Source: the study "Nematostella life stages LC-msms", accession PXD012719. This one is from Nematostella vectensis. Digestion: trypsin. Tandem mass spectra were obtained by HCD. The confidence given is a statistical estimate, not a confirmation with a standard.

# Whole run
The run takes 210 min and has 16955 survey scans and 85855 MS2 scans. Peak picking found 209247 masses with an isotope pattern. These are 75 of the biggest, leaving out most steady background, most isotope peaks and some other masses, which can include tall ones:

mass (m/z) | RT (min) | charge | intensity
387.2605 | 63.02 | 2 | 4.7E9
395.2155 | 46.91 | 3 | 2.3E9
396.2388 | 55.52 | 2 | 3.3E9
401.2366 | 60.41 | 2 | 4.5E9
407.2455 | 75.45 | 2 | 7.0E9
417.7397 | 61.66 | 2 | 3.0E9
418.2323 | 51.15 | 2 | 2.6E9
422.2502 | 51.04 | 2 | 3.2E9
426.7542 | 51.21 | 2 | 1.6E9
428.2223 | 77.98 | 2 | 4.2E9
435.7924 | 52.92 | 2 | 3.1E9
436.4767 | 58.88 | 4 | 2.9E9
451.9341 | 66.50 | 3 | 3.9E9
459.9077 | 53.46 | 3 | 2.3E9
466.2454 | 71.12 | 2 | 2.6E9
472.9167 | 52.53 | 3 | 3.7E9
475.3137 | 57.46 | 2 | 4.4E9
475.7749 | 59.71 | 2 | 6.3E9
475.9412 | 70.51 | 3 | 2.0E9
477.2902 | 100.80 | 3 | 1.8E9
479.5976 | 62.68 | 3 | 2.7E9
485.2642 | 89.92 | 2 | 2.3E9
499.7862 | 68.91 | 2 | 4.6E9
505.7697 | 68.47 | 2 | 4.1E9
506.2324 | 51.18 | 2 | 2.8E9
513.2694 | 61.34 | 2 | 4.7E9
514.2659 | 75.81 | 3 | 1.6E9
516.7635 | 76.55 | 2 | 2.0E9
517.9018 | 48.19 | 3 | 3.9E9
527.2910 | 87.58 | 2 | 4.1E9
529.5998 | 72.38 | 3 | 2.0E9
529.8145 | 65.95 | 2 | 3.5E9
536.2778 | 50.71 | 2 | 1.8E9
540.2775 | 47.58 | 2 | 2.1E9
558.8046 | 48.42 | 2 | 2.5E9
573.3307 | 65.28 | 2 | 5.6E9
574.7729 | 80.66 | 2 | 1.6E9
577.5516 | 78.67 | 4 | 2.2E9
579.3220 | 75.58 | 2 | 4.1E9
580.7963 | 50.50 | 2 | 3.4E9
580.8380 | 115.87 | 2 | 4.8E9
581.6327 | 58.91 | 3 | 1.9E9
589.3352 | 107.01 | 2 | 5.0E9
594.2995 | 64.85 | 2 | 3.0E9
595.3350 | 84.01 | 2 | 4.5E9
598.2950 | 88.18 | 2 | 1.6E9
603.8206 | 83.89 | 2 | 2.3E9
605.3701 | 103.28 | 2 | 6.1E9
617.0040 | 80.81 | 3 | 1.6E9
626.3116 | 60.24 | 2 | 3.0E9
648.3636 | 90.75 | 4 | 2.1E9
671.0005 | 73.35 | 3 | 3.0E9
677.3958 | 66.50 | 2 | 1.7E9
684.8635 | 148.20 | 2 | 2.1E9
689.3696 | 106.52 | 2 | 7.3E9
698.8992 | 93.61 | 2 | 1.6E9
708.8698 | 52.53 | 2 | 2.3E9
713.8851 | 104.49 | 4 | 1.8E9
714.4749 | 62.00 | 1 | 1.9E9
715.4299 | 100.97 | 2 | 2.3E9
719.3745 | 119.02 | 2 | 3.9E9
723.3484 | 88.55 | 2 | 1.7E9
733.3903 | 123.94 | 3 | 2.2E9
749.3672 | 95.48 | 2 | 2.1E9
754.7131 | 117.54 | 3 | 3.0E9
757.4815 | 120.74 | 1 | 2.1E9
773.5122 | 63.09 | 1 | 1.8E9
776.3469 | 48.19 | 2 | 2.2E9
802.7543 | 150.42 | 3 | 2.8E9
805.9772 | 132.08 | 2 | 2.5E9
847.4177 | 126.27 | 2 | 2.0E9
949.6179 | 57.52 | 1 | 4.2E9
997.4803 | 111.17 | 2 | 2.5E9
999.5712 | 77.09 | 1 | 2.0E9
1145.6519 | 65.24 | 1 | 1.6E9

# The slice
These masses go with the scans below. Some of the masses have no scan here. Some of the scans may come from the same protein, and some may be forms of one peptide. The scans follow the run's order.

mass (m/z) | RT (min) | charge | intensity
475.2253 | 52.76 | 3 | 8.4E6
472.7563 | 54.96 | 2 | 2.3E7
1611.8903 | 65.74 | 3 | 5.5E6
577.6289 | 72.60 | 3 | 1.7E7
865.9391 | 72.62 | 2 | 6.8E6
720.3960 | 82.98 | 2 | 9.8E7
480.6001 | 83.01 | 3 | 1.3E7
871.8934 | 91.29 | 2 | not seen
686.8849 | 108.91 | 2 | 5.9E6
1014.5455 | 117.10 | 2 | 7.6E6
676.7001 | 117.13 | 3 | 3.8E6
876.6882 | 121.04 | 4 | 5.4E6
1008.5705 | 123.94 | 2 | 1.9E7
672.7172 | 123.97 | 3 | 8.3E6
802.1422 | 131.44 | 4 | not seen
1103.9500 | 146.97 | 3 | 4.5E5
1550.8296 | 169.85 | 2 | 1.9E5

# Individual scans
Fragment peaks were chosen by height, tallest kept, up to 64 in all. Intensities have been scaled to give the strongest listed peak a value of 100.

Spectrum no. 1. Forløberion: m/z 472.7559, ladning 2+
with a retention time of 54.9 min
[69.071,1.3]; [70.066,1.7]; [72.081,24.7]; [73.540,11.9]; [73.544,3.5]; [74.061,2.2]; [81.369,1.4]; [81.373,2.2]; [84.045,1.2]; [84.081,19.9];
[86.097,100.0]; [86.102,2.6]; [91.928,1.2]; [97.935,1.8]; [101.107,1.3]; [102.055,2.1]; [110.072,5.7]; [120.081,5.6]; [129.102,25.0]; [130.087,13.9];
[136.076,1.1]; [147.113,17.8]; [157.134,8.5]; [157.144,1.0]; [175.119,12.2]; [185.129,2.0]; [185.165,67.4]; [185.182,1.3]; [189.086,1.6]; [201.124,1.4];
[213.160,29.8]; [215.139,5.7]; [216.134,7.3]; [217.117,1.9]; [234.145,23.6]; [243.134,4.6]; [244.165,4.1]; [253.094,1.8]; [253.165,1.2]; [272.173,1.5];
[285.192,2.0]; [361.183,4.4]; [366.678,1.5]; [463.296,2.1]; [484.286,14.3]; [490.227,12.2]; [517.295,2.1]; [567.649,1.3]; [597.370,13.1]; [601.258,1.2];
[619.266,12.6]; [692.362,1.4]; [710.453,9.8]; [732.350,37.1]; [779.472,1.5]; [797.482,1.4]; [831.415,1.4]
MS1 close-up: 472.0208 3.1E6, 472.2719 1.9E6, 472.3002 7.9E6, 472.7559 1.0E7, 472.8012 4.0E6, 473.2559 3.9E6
Assignments: 175.119 [y1 +R] | 361.183 [y3 +AD] | 490.227 [y4 +E] | 619.266 [y5 +E] | 732.350 [y6 +L] | 366.678 [y6++] | 831.415 [y7 +V] | 213.160 [b2 +LV] | 601.258 [y5-H2O] | 185.165 [a2] | 215.139 [int. LE-CO] | 243.134 [int. LE] | 72.081 [immonium V] | 84.045 [immonium E-H2O] | 86.097 [immonium L/I] | 102.055 [immonium E]
First choice: LVLEEADR [confident, 99%]
Source protein: T-complex protein 1 subunit delta (NEMVEDRAFT_v1g176357, A7T288)

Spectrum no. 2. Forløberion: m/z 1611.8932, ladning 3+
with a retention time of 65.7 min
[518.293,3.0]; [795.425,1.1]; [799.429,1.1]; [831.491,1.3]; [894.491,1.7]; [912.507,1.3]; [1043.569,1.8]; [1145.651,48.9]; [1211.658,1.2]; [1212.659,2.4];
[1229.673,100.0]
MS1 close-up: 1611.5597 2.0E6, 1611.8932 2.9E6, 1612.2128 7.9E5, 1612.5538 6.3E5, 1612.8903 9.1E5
Assignments: none made
First choice: no peptide assigned

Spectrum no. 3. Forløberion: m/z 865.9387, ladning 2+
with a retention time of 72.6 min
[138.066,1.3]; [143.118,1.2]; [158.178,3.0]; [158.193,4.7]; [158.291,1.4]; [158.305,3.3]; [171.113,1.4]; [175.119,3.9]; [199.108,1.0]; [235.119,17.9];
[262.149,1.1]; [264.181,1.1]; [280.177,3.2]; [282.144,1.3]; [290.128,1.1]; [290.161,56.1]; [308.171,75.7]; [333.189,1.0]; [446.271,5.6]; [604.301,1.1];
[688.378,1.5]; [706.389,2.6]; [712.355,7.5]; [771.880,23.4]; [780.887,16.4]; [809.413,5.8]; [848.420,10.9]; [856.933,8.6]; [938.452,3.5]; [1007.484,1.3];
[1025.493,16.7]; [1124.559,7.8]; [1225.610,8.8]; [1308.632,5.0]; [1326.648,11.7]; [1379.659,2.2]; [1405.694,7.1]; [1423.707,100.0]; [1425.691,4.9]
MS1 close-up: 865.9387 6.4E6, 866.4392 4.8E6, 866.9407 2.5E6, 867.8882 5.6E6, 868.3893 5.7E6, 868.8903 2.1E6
Assignments: 175.119 [y1 +R] | 262.149 [y2 +S] | 333.189 [y3 +A] | 446.271 [y4 +L] | 809.413 [y7 +SFE] | 938.452 [y8 +E] | 1025.493 [y9 +S] | 1124.559 [y10 +V] | 1225.610 [y11 +T] | 1326.648 [y12 +T] | 1423.707 [y13 +P] | 712.355 [y13++] | 780.887 [y14++ +H] | 171.113 [b2 +GI] | 308.171 [b3 +H] | 706.389 [b7] | 1007.484 [y9-H2O] | 604.301 [y11-H2O++] | 1308.632 [y12-H2O] | 1405.694 [y13-H2O] | 771.880 [y14-H2O++] | 290.161 [b3-H2O] | 688.378 [b7-H2O] | 143.118 [a2] | 280.177 [a3] | 856.933 [p-H2O++] | 199.108 [int. PT] | 235.119 [int. HP]
First choice: GIHPTTVSESFELASR [confident, 99%]
Source protein: T-complex protein 1 subunit delta (NEMVEDRAFT_v1g176357, A7T288)

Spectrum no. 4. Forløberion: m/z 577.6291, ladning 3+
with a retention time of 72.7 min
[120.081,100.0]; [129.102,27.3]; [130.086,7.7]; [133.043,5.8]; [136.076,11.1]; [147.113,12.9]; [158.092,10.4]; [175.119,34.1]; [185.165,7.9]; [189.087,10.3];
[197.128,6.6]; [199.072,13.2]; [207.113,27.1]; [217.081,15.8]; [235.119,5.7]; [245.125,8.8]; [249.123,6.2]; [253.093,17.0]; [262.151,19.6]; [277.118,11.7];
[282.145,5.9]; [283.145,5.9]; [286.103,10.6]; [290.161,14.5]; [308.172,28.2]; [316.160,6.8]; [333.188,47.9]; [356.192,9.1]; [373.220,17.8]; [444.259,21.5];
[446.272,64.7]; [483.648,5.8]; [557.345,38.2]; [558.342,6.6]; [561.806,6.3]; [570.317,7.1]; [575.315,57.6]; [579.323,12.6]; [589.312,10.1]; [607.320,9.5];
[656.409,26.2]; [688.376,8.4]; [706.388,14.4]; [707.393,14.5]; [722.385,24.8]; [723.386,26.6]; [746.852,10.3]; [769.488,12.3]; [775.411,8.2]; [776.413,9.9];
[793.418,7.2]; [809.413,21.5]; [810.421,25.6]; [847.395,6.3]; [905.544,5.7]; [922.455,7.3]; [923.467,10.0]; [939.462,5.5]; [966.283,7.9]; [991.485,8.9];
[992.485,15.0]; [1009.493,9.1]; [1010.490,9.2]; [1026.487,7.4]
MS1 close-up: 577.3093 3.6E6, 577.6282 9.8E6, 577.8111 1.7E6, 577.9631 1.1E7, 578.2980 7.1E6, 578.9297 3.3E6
The same neutral mass as scan 3, in a different charge state and at about the same time. The peaks in common include scan 3's b3, b7, y1, y2, y3, y4 and y7.
Assignments: 175.119 [y1 +R] | 262.151 [y2 +S] | 333.188 [y3 +A] | 446.272 [y4 +L] | 575.315 [y5 +E] | 722.385 [y6 +F] | 809.413 [y7 +S] | 308.172 [b3 +GIH] | 607.320 [b6 +PTT] | 706.388 [b7 +V] | 793.418 [b8 +S] | 922.455 [b9 +E] | 1009.493 [b10 +S] | 158.092 [y1-NH3] | 245.125 [y2-NH3] | 316.160 [y3-NH3] | 290.161 [b3-H2O] | 589.312 [b6-H2O] | 688.376 [b7-H2O] | 775.411 [b8-H2O] | 991.485 [b10-H2O] | 579.323 [a6] | 189.087 [int. SE-CO] | 199.072 [int. SE-H2O] | 217.081 [int. SE] | 235.119 [int. HP] | 249.123 [int. FE-CO] | 277.118 [int. FE] | 120.081 [immonium F] | 1010.490 [b10 isotope]
First choice: GIHPTTVSESFELASR [confident, 99%]
Source protein: T-complex protein 1 subunit delta (NEMVEDRAFT_v1g176357, A7T288)

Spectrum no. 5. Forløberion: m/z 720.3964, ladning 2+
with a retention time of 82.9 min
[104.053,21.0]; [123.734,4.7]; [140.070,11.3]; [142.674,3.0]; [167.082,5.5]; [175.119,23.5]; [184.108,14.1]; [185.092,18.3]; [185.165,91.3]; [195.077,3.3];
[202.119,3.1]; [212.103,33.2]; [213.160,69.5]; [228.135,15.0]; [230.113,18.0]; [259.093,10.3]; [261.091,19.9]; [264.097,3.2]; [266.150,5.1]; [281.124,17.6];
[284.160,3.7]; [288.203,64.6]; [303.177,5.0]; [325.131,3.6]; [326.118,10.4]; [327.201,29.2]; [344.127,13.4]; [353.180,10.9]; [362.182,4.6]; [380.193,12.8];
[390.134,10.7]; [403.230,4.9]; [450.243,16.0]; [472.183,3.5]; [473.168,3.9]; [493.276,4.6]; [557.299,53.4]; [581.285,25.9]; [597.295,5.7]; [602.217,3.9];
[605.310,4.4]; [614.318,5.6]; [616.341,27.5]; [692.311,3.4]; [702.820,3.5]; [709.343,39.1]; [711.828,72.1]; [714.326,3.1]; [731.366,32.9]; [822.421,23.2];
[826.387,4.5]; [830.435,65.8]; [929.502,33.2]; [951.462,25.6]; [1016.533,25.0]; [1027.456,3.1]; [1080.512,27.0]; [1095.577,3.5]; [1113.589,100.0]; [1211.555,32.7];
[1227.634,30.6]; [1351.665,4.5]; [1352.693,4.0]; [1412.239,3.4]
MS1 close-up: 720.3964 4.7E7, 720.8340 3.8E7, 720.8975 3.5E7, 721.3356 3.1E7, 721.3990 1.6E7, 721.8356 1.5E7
Assignments: 175.119 [y1 +R] | 288.203 [y2 +L] | 403.230 [y3 +D] | 616.341 [y5 +NV] | 731.366 [y6 +D] | 830.435 [y7 +V] | 929.502 [y8 +V] | 1016.533 [y9 +S] | 1113.589 [y10 +P] | 557.299 [y10++] | 1227.634 [y11 +N] | 614.318 [y11++] | 213.160 [b2 +VI] | 327.201 [b3 +N] | 1095.577 [y10-H2O] | 605.310 [y11-H2O++] | 493.276 [b5-H2O] | 185.165 [a2] | 167.082 [int. PS-H2O] | 184.108 [int. NP-CO] | 185.092 [int. PS] | 212.103 [int. NP] | 228.135 [int. IN] | 266.150 [int. PSV-H2O] | 284.160 [int. PSV]
First choice: VINPSVVDNVDLR [confident, 99%]
Source protein: T-complex protein 1 subunit delta (NEMVEDRAFT_v1g176357, A7T288)

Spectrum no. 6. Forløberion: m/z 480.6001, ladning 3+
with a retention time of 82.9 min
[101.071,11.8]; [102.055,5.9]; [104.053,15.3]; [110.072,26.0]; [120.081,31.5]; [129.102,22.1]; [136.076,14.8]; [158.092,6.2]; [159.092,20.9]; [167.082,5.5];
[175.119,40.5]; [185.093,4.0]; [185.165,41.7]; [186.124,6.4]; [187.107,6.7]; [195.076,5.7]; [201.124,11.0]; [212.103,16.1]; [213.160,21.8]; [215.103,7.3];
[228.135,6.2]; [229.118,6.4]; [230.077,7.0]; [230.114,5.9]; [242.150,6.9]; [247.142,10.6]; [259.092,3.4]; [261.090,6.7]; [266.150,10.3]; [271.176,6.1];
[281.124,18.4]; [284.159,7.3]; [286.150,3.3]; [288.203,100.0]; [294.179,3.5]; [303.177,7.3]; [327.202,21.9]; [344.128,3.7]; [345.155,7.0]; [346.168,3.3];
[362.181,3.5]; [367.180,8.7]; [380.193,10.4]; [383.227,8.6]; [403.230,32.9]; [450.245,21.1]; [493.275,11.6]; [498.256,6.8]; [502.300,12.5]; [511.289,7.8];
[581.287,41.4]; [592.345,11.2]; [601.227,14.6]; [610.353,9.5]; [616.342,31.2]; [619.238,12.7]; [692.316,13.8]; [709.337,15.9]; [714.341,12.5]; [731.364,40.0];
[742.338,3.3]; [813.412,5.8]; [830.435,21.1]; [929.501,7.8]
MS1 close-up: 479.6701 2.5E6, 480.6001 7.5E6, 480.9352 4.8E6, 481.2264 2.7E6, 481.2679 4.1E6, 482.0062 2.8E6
Same neutral mass as scan 5, in a different charge state and at about the same time. The peaks in common include that scan's b3, y1, y2, y3, y5, y6, y7 and y8.
Assignments: 175.119 [y1 +R] | 288.203 [y2 +L] | 403.230 [y3 +D] | 502.300 [y4 +V] | 616.342 [y5 +N] | 731.364 [y6 +D] | 830.435 [y7 +V] | 929.501 [y8 +V] | 213.160 [b2 +VI] | 327.202 [b3 +N] | 511.289 [b5 +PS] | 610.353 [b6 +V] | 158.092 [y1-NH3] | 271.176 [y2-NH3] | 714.341 [y6-NH3] | 813.412 [y7-NH3] | 493.275 [b5-H2O] | 592.345 [b6-H2O] | 185.165 [a2] | 167.082 [int. PS-H2O] | 185.093 [int. PS] | 187.107 [int. SV] | 201.124 [int. DL-CO] | 212.103 [int. NP] | 215.103 [int. VD] | 228.135 [int. IN] | 229.118 [int. DL] | 230.077 [int. DN] | 266.150 [int. PSV-H2O] | 284.159 [int. PSV] | 383.227 [int. PSVV] | 498.256 [int. PSVVD]
First choice: VINPSVVDNVDLR [confident, 99%]
Source protein: T-complex protein 1 subunit delta (NEMVEDRAFT_v1g176357, A7T288)

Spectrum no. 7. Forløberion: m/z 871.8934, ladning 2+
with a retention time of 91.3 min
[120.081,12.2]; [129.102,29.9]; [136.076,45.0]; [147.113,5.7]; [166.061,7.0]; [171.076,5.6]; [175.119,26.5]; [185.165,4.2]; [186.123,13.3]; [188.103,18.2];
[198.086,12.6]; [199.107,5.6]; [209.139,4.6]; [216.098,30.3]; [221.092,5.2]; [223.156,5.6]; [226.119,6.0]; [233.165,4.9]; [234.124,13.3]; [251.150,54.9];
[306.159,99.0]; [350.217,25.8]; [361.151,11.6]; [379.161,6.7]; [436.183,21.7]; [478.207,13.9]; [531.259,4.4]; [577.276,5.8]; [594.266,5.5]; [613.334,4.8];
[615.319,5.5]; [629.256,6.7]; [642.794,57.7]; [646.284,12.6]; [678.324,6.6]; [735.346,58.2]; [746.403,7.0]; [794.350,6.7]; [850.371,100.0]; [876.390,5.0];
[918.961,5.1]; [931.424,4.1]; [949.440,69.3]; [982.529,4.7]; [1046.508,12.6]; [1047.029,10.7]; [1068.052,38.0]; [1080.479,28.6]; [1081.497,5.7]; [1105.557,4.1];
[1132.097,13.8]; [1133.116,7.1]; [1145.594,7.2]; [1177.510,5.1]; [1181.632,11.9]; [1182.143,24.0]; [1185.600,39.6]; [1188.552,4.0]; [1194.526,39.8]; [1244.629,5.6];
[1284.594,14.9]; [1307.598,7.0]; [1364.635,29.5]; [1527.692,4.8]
Assignments: 175.119 [y1 +R] | 306.159 [y2 +M] | 478.207 [y4 +GD] | 577.276 [y5 +V] | 678.324 [y6 +T] | 735.346 [y7 +G] | 850.371 [y8 +N[Deamidated]] | 949.440 [y9 +V] | 1080.479 [y10 +M] | 1194.526 [y11 +N] | 1307.598 [y12 +L] | 1364.635 [y13 +G] | 1527.692 [y14 +Y] | 216.098 [b2 +NT] | 379.161 [b3 +Y] | 436.183 [b4 +G] | 794.350 [b7 +LNM] | 931.424 [y9-H2O] | 198.086 [b2-H2O] | 361.151 [b3-H2O] | 531.259 [b5-H2O] | 646.284 [b6-NH3] | 876.390 [b8-NH3] | 188.103 [a2] | 221.092 [int. YG] | 136.076 [immonium Y]
First choice: NTYGLNMVN[Deamidated]GTVGDMR [confident, 99%]
Source protein: T-complex protein 1 subunit beta (NEMVEDRAFT_v1g191440, A7SMT1)

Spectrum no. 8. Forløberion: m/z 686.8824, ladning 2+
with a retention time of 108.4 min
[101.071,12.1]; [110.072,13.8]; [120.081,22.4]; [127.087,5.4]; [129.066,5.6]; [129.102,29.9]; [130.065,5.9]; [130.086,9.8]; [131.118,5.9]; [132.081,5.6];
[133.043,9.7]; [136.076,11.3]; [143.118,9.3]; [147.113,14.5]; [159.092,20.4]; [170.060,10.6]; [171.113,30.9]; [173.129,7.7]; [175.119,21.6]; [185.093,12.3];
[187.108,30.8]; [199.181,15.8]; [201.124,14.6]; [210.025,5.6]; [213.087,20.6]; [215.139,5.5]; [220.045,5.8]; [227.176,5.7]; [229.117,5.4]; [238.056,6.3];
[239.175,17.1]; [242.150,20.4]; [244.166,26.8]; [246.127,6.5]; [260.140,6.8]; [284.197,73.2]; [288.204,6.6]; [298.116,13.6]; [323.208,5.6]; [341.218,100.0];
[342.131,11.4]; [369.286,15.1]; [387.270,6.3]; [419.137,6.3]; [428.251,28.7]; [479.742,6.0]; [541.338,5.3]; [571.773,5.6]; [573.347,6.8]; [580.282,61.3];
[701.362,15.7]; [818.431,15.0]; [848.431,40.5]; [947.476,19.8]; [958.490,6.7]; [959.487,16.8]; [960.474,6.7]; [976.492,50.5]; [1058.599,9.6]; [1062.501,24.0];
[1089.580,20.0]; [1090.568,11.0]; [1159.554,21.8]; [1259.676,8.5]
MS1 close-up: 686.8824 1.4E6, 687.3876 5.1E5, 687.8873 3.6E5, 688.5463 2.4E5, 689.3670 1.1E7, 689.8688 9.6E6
Assignments: 147.113 [y1 +K] | 244.166 [y2 +P] | 341.218 [y3 +P] | 428.251 [y4 +S] | 541.338 [y5 +I] | 701.362 [y6 +C[Carbamidomethyl]] | 848.431 [y7 +F] | 976.492 [y8 +Q] | 1089.580 [y9 +L] | 1259.676 [y11 +GL] | 171.113 [b2 +IG] | 284.197 [b3 +L] | 129.102 [y1-H2O] | 130.086 [y1-NH3] | 323.208 [y3-H2O] | 958.490 [y8-H2O] | 479.742 [y8-H2O++] | 143.118 [a2] | 173.129 [int. IS-CO] | 185.093 [int. SP] | 199.181 [int. LL-CO] | 201.124 [int. IS] | 227.176 [int. LL] | 242.150 [int. LQ] | 101.071 [immonium Q] | 120.081 [immonium F] | 133.043 [immonium C(cam)]
First choice: IGLLQFC[Carbamidomethyl]ISPPK [probable, 90%]
Source protein: T-complex protein 1 subunit delta (NEMVEDRAFT_v1g176357, A7T288)

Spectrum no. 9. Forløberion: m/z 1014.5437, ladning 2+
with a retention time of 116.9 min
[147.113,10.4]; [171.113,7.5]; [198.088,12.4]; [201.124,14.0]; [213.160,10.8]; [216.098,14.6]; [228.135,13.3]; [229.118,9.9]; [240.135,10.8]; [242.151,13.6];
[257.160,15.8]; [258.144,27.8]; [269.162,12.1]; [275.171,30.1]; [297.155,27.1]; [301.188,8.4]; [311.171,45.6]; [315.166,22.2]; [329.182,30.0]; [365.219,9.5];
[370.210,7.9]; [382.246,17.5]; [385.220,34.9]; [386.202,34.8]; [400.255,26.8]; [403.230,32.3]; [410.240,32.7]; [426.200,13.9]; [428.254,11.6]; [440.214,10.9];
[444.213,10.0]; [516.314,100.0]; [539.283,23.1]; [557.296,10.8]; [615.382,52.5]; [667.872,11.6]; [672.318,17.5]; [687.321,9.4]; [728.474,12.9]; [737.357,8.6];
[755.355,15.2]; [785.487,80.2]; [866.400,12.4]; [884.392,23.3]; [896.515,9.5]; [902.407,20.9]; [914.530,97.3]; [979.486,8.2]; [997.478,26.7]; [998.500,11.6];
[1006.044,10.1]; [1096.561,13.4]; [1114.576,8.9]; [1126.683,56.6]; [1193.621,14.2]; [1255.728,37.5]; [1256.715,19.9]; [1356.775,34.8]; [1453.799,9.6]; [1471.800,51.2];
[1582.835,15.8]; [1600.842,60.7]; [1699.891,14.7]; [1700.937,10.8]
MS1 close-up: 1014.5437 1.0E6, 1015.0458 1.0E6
Assignments: 147.113 [y1 +K] | 275.171 [y2 +Q] | 403.230 [y3 +Q] | 516.314 [y4 +L] | 615.382 [y5 +V] | 728.474 [y6 +L] | 785.487 [y7 +G] | 914.530 [y8 +E] | 1126.683 [y10 +LV] | 1255.728 [y11 +E] | 1356.775 [y12 +T] | 1471.800 [y13 +D] | 1600.842 [y14 +E] | 1699.891 [y15 +V] | 171.113 [b2 +LG] | 228.135 [b3 +G] | 329.182 [b4 +T] | 428.254 [b5 +V] | 557.296 [b6 +E] | 672.318 [b7 +D] | 902.407 [b9 +TE] | 257.160 [y2-H2O] | 258.144 [y2-NH3] | 385.220 [y3-H2O] | 386.202 [y3-NH3] | 896.515 [y8-H2O] | 1453.799 [y13-H2O] | 1582.835 [y14-H2O] | 311.171 [b4-H2O] | 410.240 [b5-H2O] | 539.283 [b6-H2O] | 755.355 [b8-H2O] | 884.392 [b9-H2O] | 997.478 [b10-H2O] | 1096.561 [b11-H2O] | 301.188 [a4] | 400.255 [a5] | 1006.044 [p-NH3++] | 198.088 [int. GGT-H2O] | 201.124 [int. TV] | 213.160 [int. LV] | 216.098 [int. GGT] | 229.118 [int. VE] | 242.151 [int. LQ] | 315.166 [int. GGTV] | 370.210 [int. LQQ]
First choice: LGGTVEDTELVEGLVLQQK [confident, 99%]
Source protein: T-complex protein 1 subunit delta (NEMVEDRAFT_v1g176357, A7T288)

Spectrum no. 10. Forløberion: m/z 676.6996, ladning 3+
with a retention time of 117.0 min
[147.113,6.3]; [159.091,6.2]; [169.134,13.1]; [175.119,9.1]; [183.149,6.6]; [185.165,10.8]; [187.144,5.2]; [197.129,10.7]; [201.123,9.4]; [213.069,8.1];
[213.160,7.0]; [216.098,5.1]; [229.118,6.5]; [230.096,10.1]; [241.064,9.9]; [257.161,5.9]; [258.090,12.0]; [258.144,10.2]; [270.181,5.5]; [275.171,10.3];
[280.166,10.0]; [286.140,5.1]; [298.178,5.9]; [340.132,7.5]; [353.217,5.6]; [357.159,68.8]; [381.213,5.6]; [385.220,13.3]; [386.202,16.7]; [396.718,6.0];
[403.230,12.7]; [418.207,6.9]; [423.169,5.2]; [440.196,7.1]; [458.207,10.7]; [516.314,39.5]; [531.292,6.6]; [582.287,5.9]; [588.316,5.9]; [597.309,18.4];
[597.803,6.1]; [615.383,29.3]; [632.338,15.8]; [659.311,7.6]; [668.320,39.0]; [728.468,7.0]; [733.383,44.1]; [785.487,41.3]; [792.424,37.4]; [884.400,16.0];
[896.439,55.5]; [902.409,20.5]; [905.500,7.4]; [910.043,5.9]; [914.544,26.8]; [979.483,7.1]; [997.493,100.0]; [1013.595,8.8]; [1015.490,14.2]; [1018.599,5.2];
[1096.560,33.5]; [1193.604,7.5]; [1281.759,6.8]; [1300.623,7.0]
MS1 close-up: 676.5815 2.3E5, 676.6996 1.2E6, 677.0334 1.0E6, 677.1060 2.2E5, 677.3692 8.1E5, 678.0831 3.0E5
The same neutral mass as scan 9, in a different charge state and at about the same time. The peaks in common include that scan's b9, y1, y2, y3, y4, y5, y6 and y7.
Assignments: 147.113 [y1 +K] | 275.171 [y2 +Q] | 403.230 [y3 +Q] | 516.314 [y4 +L] | 615.383 [y5 +V] | 728.468 [y6 +L] | 785.487 [y7 +G] | 1013.595 [y9 +VE] | 902.409 [b9] | 1015.490 [b10 +L] | 1300.623 [b13 +VEG] | 257.161 [y2-H2O] | 258.144 [y2-NH3] | 385.220 [y3-H2O] | 386.202 [y3-NH3] | 884.400 [b9-H2O] | 997.493 [b10-H2O] | 1096.560 [b11-H2O] | 185.165 [int. LV-CO] | 201.123 [int. TV] | 213.160 [int. LV] | 216.098 [int. GGT] | 229.118 [int. VE] | 270.181 [int. GLV] | 286.140 [int. VEG]
First choice: LGGTVEDTELVEGLVLQQK [confident, 99%]
Source protein: T-complex protein 1 subunit delta (NEMVEDRAFT_v1g176357, A7T288)

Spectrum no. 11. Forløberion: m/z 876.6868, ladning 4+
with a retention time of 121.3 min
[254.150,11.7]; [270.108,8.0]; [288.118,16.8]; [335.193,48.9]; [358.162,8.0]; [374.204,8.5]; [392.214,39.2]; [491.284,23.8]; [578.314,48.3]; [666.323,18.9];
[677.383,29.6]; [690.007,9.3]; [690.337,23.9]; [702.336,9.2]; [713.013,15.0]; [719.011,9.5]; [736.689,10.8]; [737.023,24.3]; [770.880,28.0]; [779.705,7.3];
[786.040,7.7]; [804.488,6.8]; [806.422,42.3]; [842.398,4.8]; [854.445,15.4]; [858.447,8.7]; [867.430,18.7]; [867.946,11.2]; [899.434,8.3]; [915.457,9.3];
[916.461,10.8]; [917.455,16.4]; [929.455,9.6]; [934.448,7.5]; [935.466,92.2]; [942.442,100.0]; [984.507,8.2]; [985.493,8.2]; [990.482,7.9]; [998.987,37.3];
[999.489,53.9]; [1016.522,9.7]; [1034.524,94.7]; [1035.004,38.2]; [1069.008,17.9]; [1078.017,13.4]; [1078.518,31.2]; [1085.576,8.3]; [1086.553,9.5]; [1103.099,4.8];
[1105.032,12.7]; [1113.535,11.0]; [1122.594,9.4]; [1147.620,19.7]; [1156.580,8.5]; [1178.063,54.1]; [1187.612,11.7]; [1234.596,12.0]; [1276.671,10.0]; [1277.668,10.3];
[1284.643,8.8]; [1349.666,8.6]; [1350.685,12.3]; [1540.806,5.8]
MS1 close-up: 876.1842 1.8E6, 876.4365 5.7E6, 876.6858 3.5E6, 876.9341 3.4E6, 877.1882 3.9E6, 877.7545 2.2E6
Assignments: 335.193 [y3 +TSK] | 392.214 [y4 +G] | 491.284 [y5 +V] | 578.314 [y6 +S] | 677.383 [y7 +V] | 806.422 [y8 +E] | 935.466 [y9 +E] | 1034.524 [y10 +V] | 1147.620 [y11 +L] | 1276.671 [y12 +E] | 770.880 [b14++] | 942.442 [b17++ +PDM] | 998.987 [b18++ +L] | 666.323 [b18+++] | 690.007 [b19+++ +A] | 1078.017 [b20++ +S] | 719.011 [b20+++] | 1113.535 [b21++ +A] | 1178.063 [b22++ +E] | 1234.596 [b23++ +L] | 899.434 [b25+++ +VE] | 374.204 [y4-H2O] | 917.455 [y9-H2O] | 1016.522 [y10-H2O] | 990.482 [b18-NH3++] | 1069.008 [b20-H2O++] | 1105.032 [b21-NH3++] | 270.108 [int. SAE-H2O] | 288.118 [int. SAE] | 358.162 [int. VEE] | 690.337 [b19+++ isotope] | 999.489 [b18++ isotope] | 1078.518 [b20++ isotope] | 1277.668 [y12 isotope]
First choice: SIGC[Carbamidomethyl]KPIASLDHFNPDMLASAELVEEVSVGTSK isolated at M+2 [probable, 90%]
Source protein: T-complex protein 1 subunit delta (NEMVEDRAFT_v1g176357, A7T288)

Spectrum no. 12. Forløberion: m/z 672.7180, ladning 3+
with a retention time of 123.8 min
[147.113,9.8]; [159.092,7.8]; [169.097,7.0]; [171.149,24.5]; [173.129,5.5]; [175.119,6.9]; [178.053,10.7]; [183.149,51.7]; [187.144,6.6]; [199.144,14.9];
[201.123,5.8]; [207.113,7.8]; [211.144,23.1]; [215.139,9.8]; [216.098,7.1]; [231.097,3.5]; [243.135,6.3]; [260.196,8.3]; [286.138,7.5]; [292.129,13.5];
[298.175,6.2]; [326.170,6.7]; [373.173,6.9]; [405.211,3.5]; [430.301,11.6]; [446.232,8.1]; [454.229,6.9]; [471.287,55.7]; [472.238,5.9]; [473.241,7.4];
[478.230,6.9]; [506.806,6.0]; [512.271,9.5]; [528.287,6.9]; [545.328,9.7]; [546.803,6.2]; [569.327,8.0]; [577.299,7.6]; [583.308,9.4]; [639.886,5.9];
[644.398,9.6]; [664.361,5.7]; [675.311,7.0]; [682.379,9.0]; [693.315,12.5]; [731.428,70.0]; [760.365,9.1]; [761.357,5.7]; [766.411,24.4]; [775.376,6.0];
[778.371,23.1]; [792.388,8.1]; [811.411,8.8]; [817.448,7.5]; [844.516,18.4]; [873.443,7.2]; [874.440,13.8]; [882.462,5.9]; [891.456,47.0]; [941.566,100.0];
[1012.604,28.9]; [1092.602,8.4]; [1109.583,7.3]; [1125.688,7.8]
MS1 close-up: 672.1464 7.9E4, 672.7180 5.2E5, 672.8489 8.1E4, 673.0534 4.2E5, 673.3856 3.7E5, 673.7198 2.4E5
Assignments: 147.113 [y1 +K] | 260.196 [y2 +L] | 430.301 [y4 +AV] | 545.328 [y5 +D] | 644.398 [y6 +V] | 731.428 [y7 +S] | 844.516 [y8 +I] | 941.566 [y9 +P] | 471.287 [y9++] | 1012.604 [y10 +A] | 506.806 [y10++] | 1125.688 [y11 +L] | 199.144 [b2 +VV] | 577.299 [b5 +SQY] | 778.371 [b7 +SN] | 891.456 [b8 +L] | 760.365 [b7-H2O] | 873.443 [b8-H2O] | 171.149 [a2] | 169.097 [int. AP] | 173.129 [int. IS-CO] | 183.149 [int. PI-CO] | 201.123 [int. IS] | 211.144 [int. PI] | 216.098 [int. SQ] | 286.138 [int. VDA] | 292.129 [int. QY] | 298.175 [int. PIS] | 373.173 [int. SVDA] | 478.230 [int. VSQY] | 512.271 [int. PISVD] | 583.308 [int. PISVDA]
First choice: VVSQYSNLLAPISVDAVLK [confident, 99%]
Source protein: T-complex protein 1 subunit delta (NEMVEDRAFT_v1g176357, A7T288)

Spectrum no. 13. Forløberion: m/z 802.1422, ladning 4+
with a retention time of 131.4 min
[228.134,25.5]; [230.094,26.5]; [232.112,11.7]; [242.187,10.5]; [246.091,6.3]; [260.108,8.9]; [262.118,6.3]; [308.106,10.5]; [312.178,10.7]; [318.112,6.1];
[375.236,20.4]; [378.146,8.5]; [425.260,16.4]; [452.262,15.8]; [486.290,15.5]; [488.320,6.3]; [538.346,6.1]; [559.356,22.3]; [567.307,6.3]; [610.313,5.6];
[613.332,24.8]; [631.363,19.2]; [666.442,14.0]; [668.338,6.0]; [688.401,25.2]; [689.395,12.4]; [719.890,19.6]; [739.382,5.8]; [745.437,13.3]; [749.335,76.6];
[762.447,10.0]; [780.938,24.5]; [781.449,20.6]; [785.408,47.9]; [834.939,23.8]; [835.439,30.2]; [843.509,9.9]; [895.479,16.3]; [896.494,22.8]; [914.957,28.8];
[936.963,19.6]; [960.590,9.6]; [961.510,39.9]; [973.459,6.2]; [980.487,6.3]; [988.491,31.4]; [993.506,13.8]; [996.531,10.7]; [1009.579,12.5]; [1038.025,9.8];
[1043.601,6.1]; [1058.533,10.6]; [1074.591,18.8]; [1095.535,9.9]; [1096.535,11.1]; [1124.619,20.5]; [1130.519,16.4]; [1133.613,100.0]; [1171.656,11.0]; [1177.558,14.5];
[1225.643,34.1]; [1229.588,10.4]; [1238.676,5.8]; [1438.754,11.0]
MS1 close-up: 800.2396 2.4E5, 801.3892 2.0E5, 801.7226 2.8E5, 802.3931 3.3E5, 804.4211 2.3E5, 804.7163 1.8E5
Assignments: none made
First choice: no reliable match

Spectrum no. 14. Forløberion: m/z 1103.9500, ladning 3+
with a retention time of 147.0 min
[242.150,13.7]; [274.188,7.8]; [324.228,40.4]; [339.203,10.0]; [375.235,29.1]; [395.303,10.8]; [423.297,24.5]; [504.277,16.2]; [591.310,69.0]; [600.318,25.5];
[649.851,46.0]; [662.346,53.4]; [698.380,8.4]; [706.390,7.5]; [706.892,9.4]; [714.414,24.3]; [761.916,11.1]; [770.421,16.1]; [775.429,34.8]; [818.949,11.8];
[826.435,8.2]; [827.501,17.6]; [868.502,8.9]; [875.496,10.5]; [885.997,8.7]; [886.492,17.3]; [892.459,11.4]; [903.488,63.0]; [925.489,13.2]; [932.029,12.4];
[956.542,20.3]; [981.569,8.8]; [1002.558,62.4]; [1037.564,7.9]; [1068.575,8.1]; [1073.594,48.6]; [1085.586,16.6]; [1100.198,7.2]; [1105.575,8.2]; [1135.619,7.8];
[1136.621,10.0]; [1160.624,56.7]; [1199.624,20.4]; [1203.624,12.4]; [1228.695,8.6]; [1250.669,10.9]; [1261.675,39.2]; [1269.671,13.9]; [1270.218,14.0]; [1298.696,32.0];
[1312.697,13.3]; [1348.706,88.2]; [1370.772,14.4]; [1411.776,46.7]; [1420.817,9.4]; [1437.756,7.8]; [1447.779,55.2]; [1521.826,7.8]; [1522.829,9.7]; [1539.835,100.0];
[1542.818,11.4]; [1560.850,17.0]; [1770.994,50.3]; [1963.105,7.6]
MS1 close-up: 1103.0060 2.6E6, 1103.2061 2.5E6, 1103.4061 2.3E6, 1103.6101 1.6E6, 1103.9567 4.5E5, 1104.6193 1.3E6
Assignments: 274.188 [y2 +VR] | 375.235 [y3 +T] | 504.277 [y4 +E] | 591.310 [y5 +S] | 662.346 [y6 +A] | 775.429 [y7 +L] | 903.488 [y8 +Q] | 1002.558 [y9 +V] | 1073.594 [y10 +A] | 1160.624 [y11 +S] | 1261.675 [y12 +T] | 1348.706 [y13 +S] | 1447.779 [y14 +V] | 1560.850 [y15 +L] | 1770.994 [y17 +PL] | 885.997 [y17++] | 714.414 [b7] | 827.501 [b8 +L] | 956.542 [b9 +E] | 1085.586 [b10 +E] | 1199.624 [b11 +N] | 600.318 [b11++] | 1298.696 [b12 +V] | 649.851 [b12++] | 1411.776 [b13 +L] | 706.390 [b13++] | 1539.835 [b14 +Q] | 770.421 [b14++] | 818.949 [b15++ +P] | 875.496 [b16++ +L] | 932.029 [b17++ +L] | 981.569 [b18++ +V] | 1521.826 [b14-H2O] | 761.916 [b14-NH3++] | 242.150 [int. LQ] | 324.228 [int. PLL] | 339.203 [int. LQP] | 423.297 [int. PLLV] | 706.892 [b13++ isotope] | 886.492 [y17++ isotope] | 1522.829 [b14-H2O isotope]
First choice: KGTVTNILEENVLQPLLVSTSAVQLASETVR [confident, 99%]
Source protein: T-complex protein 1 subunit delta (NEMVEDRAFT_v1g176357, A7T288)

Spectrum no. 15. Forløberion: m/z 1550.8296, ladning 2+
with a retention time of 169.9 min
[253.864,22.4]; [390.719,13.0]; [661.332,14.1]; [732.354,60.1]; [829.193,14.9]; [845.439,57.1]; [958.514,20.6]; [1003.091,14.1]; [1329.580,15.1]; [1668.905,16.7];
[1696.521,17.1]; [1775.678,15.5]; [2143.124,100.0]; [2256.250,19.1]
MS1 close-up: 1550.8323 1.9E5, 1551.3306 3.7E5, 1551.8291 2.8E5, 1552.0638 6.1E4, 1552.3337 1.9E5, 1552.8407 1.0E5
Assignments: 1668.905 [y16] | 2143.124 [y20] | 2256.250 [y21 +I] | 732.354 [b7] | 845.439 [b8 +I] | 958.514 [b9 +I]
First choice: AFAEALEIIPYTLAENAGLNPIATVTELR [possible, 60%] / none of these [possible, 40%]
Source protein: T-complex protein 1 subunit delta (NEMVEDRAFT_v1g176357, A7T288), if the peptide is right

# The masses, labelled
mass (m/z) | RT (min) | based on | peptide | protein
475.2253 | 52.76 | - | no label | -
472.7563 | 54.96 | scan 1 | LVLEEADR | T-complex protein 1 subunit delta (A7T288)
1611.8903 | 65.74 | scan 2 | no label | -
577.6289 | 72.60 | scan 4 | GIHPTTVSESFELASR | T-complex protein 1 subunit delta (A7T288)
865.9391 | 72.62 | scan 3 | GIHPTTVSESFELASR | T-complex protein 1 subunit delta (A7T288)
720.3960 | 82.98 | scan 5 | VINPSVVDNVDLR | T-complex protein 1 subunit delta (A7T288)
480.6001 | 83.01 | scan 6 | VINPSVVDNVDLR | T-complex protein 1 subunit delta (A7T288)
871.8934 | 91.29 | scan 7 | NTYGLNMVN[Deamidated]GTVGDMR | T-complex protein 1 subunit beta (A7SMT1)
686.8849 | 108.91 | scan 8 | IGLLQFC[Carbamidomethyl]ISPPK | T-complex protein 1 subunit delta (A7T288)
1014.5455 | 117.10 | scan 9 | LGGTVEDTELVEGLVLQQK | T-complex protein 1 subunit delta (A7T288)
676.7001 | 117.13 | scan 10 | LGGTVEDTELVEGLVLQQK | T-complex protein 1 subunit delta (A7T288)
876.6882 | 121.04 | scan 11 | SIGC[Carbamidomethyl]KPIASLDHFNPDMLASAELVEEVSVGTSK isolated at M+2 | T-complex protein 1 subunit delta (A7T288)
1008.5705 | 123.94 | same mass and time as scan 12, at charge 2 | VVSQYSNLLAPISVDAVLK | T-complex protein 1 subunit delta (A7T288)
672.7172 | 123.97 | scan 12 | VVSQYSNLLAPISVDAVLK | T-complex protein 1 subunit delta (A7T288)
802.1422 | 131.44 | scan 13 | no label | -
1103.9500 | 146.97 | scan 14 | KGTVTNILEENVLQPLLVSTSAVQLASETVR | T-complex protein 1 subunit delta (A7T288)
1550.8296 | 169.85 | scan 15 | AFAEALEIIPYTLAENAGLNPIATVTELR (uncertain) | T-complex protein 1 subunit delta (A7T288), if the peptide is right

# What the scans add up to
- Scans 1, 3, 4, 5, 6, 8, 9, 10, 11, 12 and 14: 8 peptides of T-complex protein 1 subunit delta (NEMVEDRAFT_v1g176357, A7T288). These scans cover residues 73-88, 121-152, 160-178, 194-205, 287-319, 343-350 and 444-474 of its 486 residues. Scan 15 may belong here too.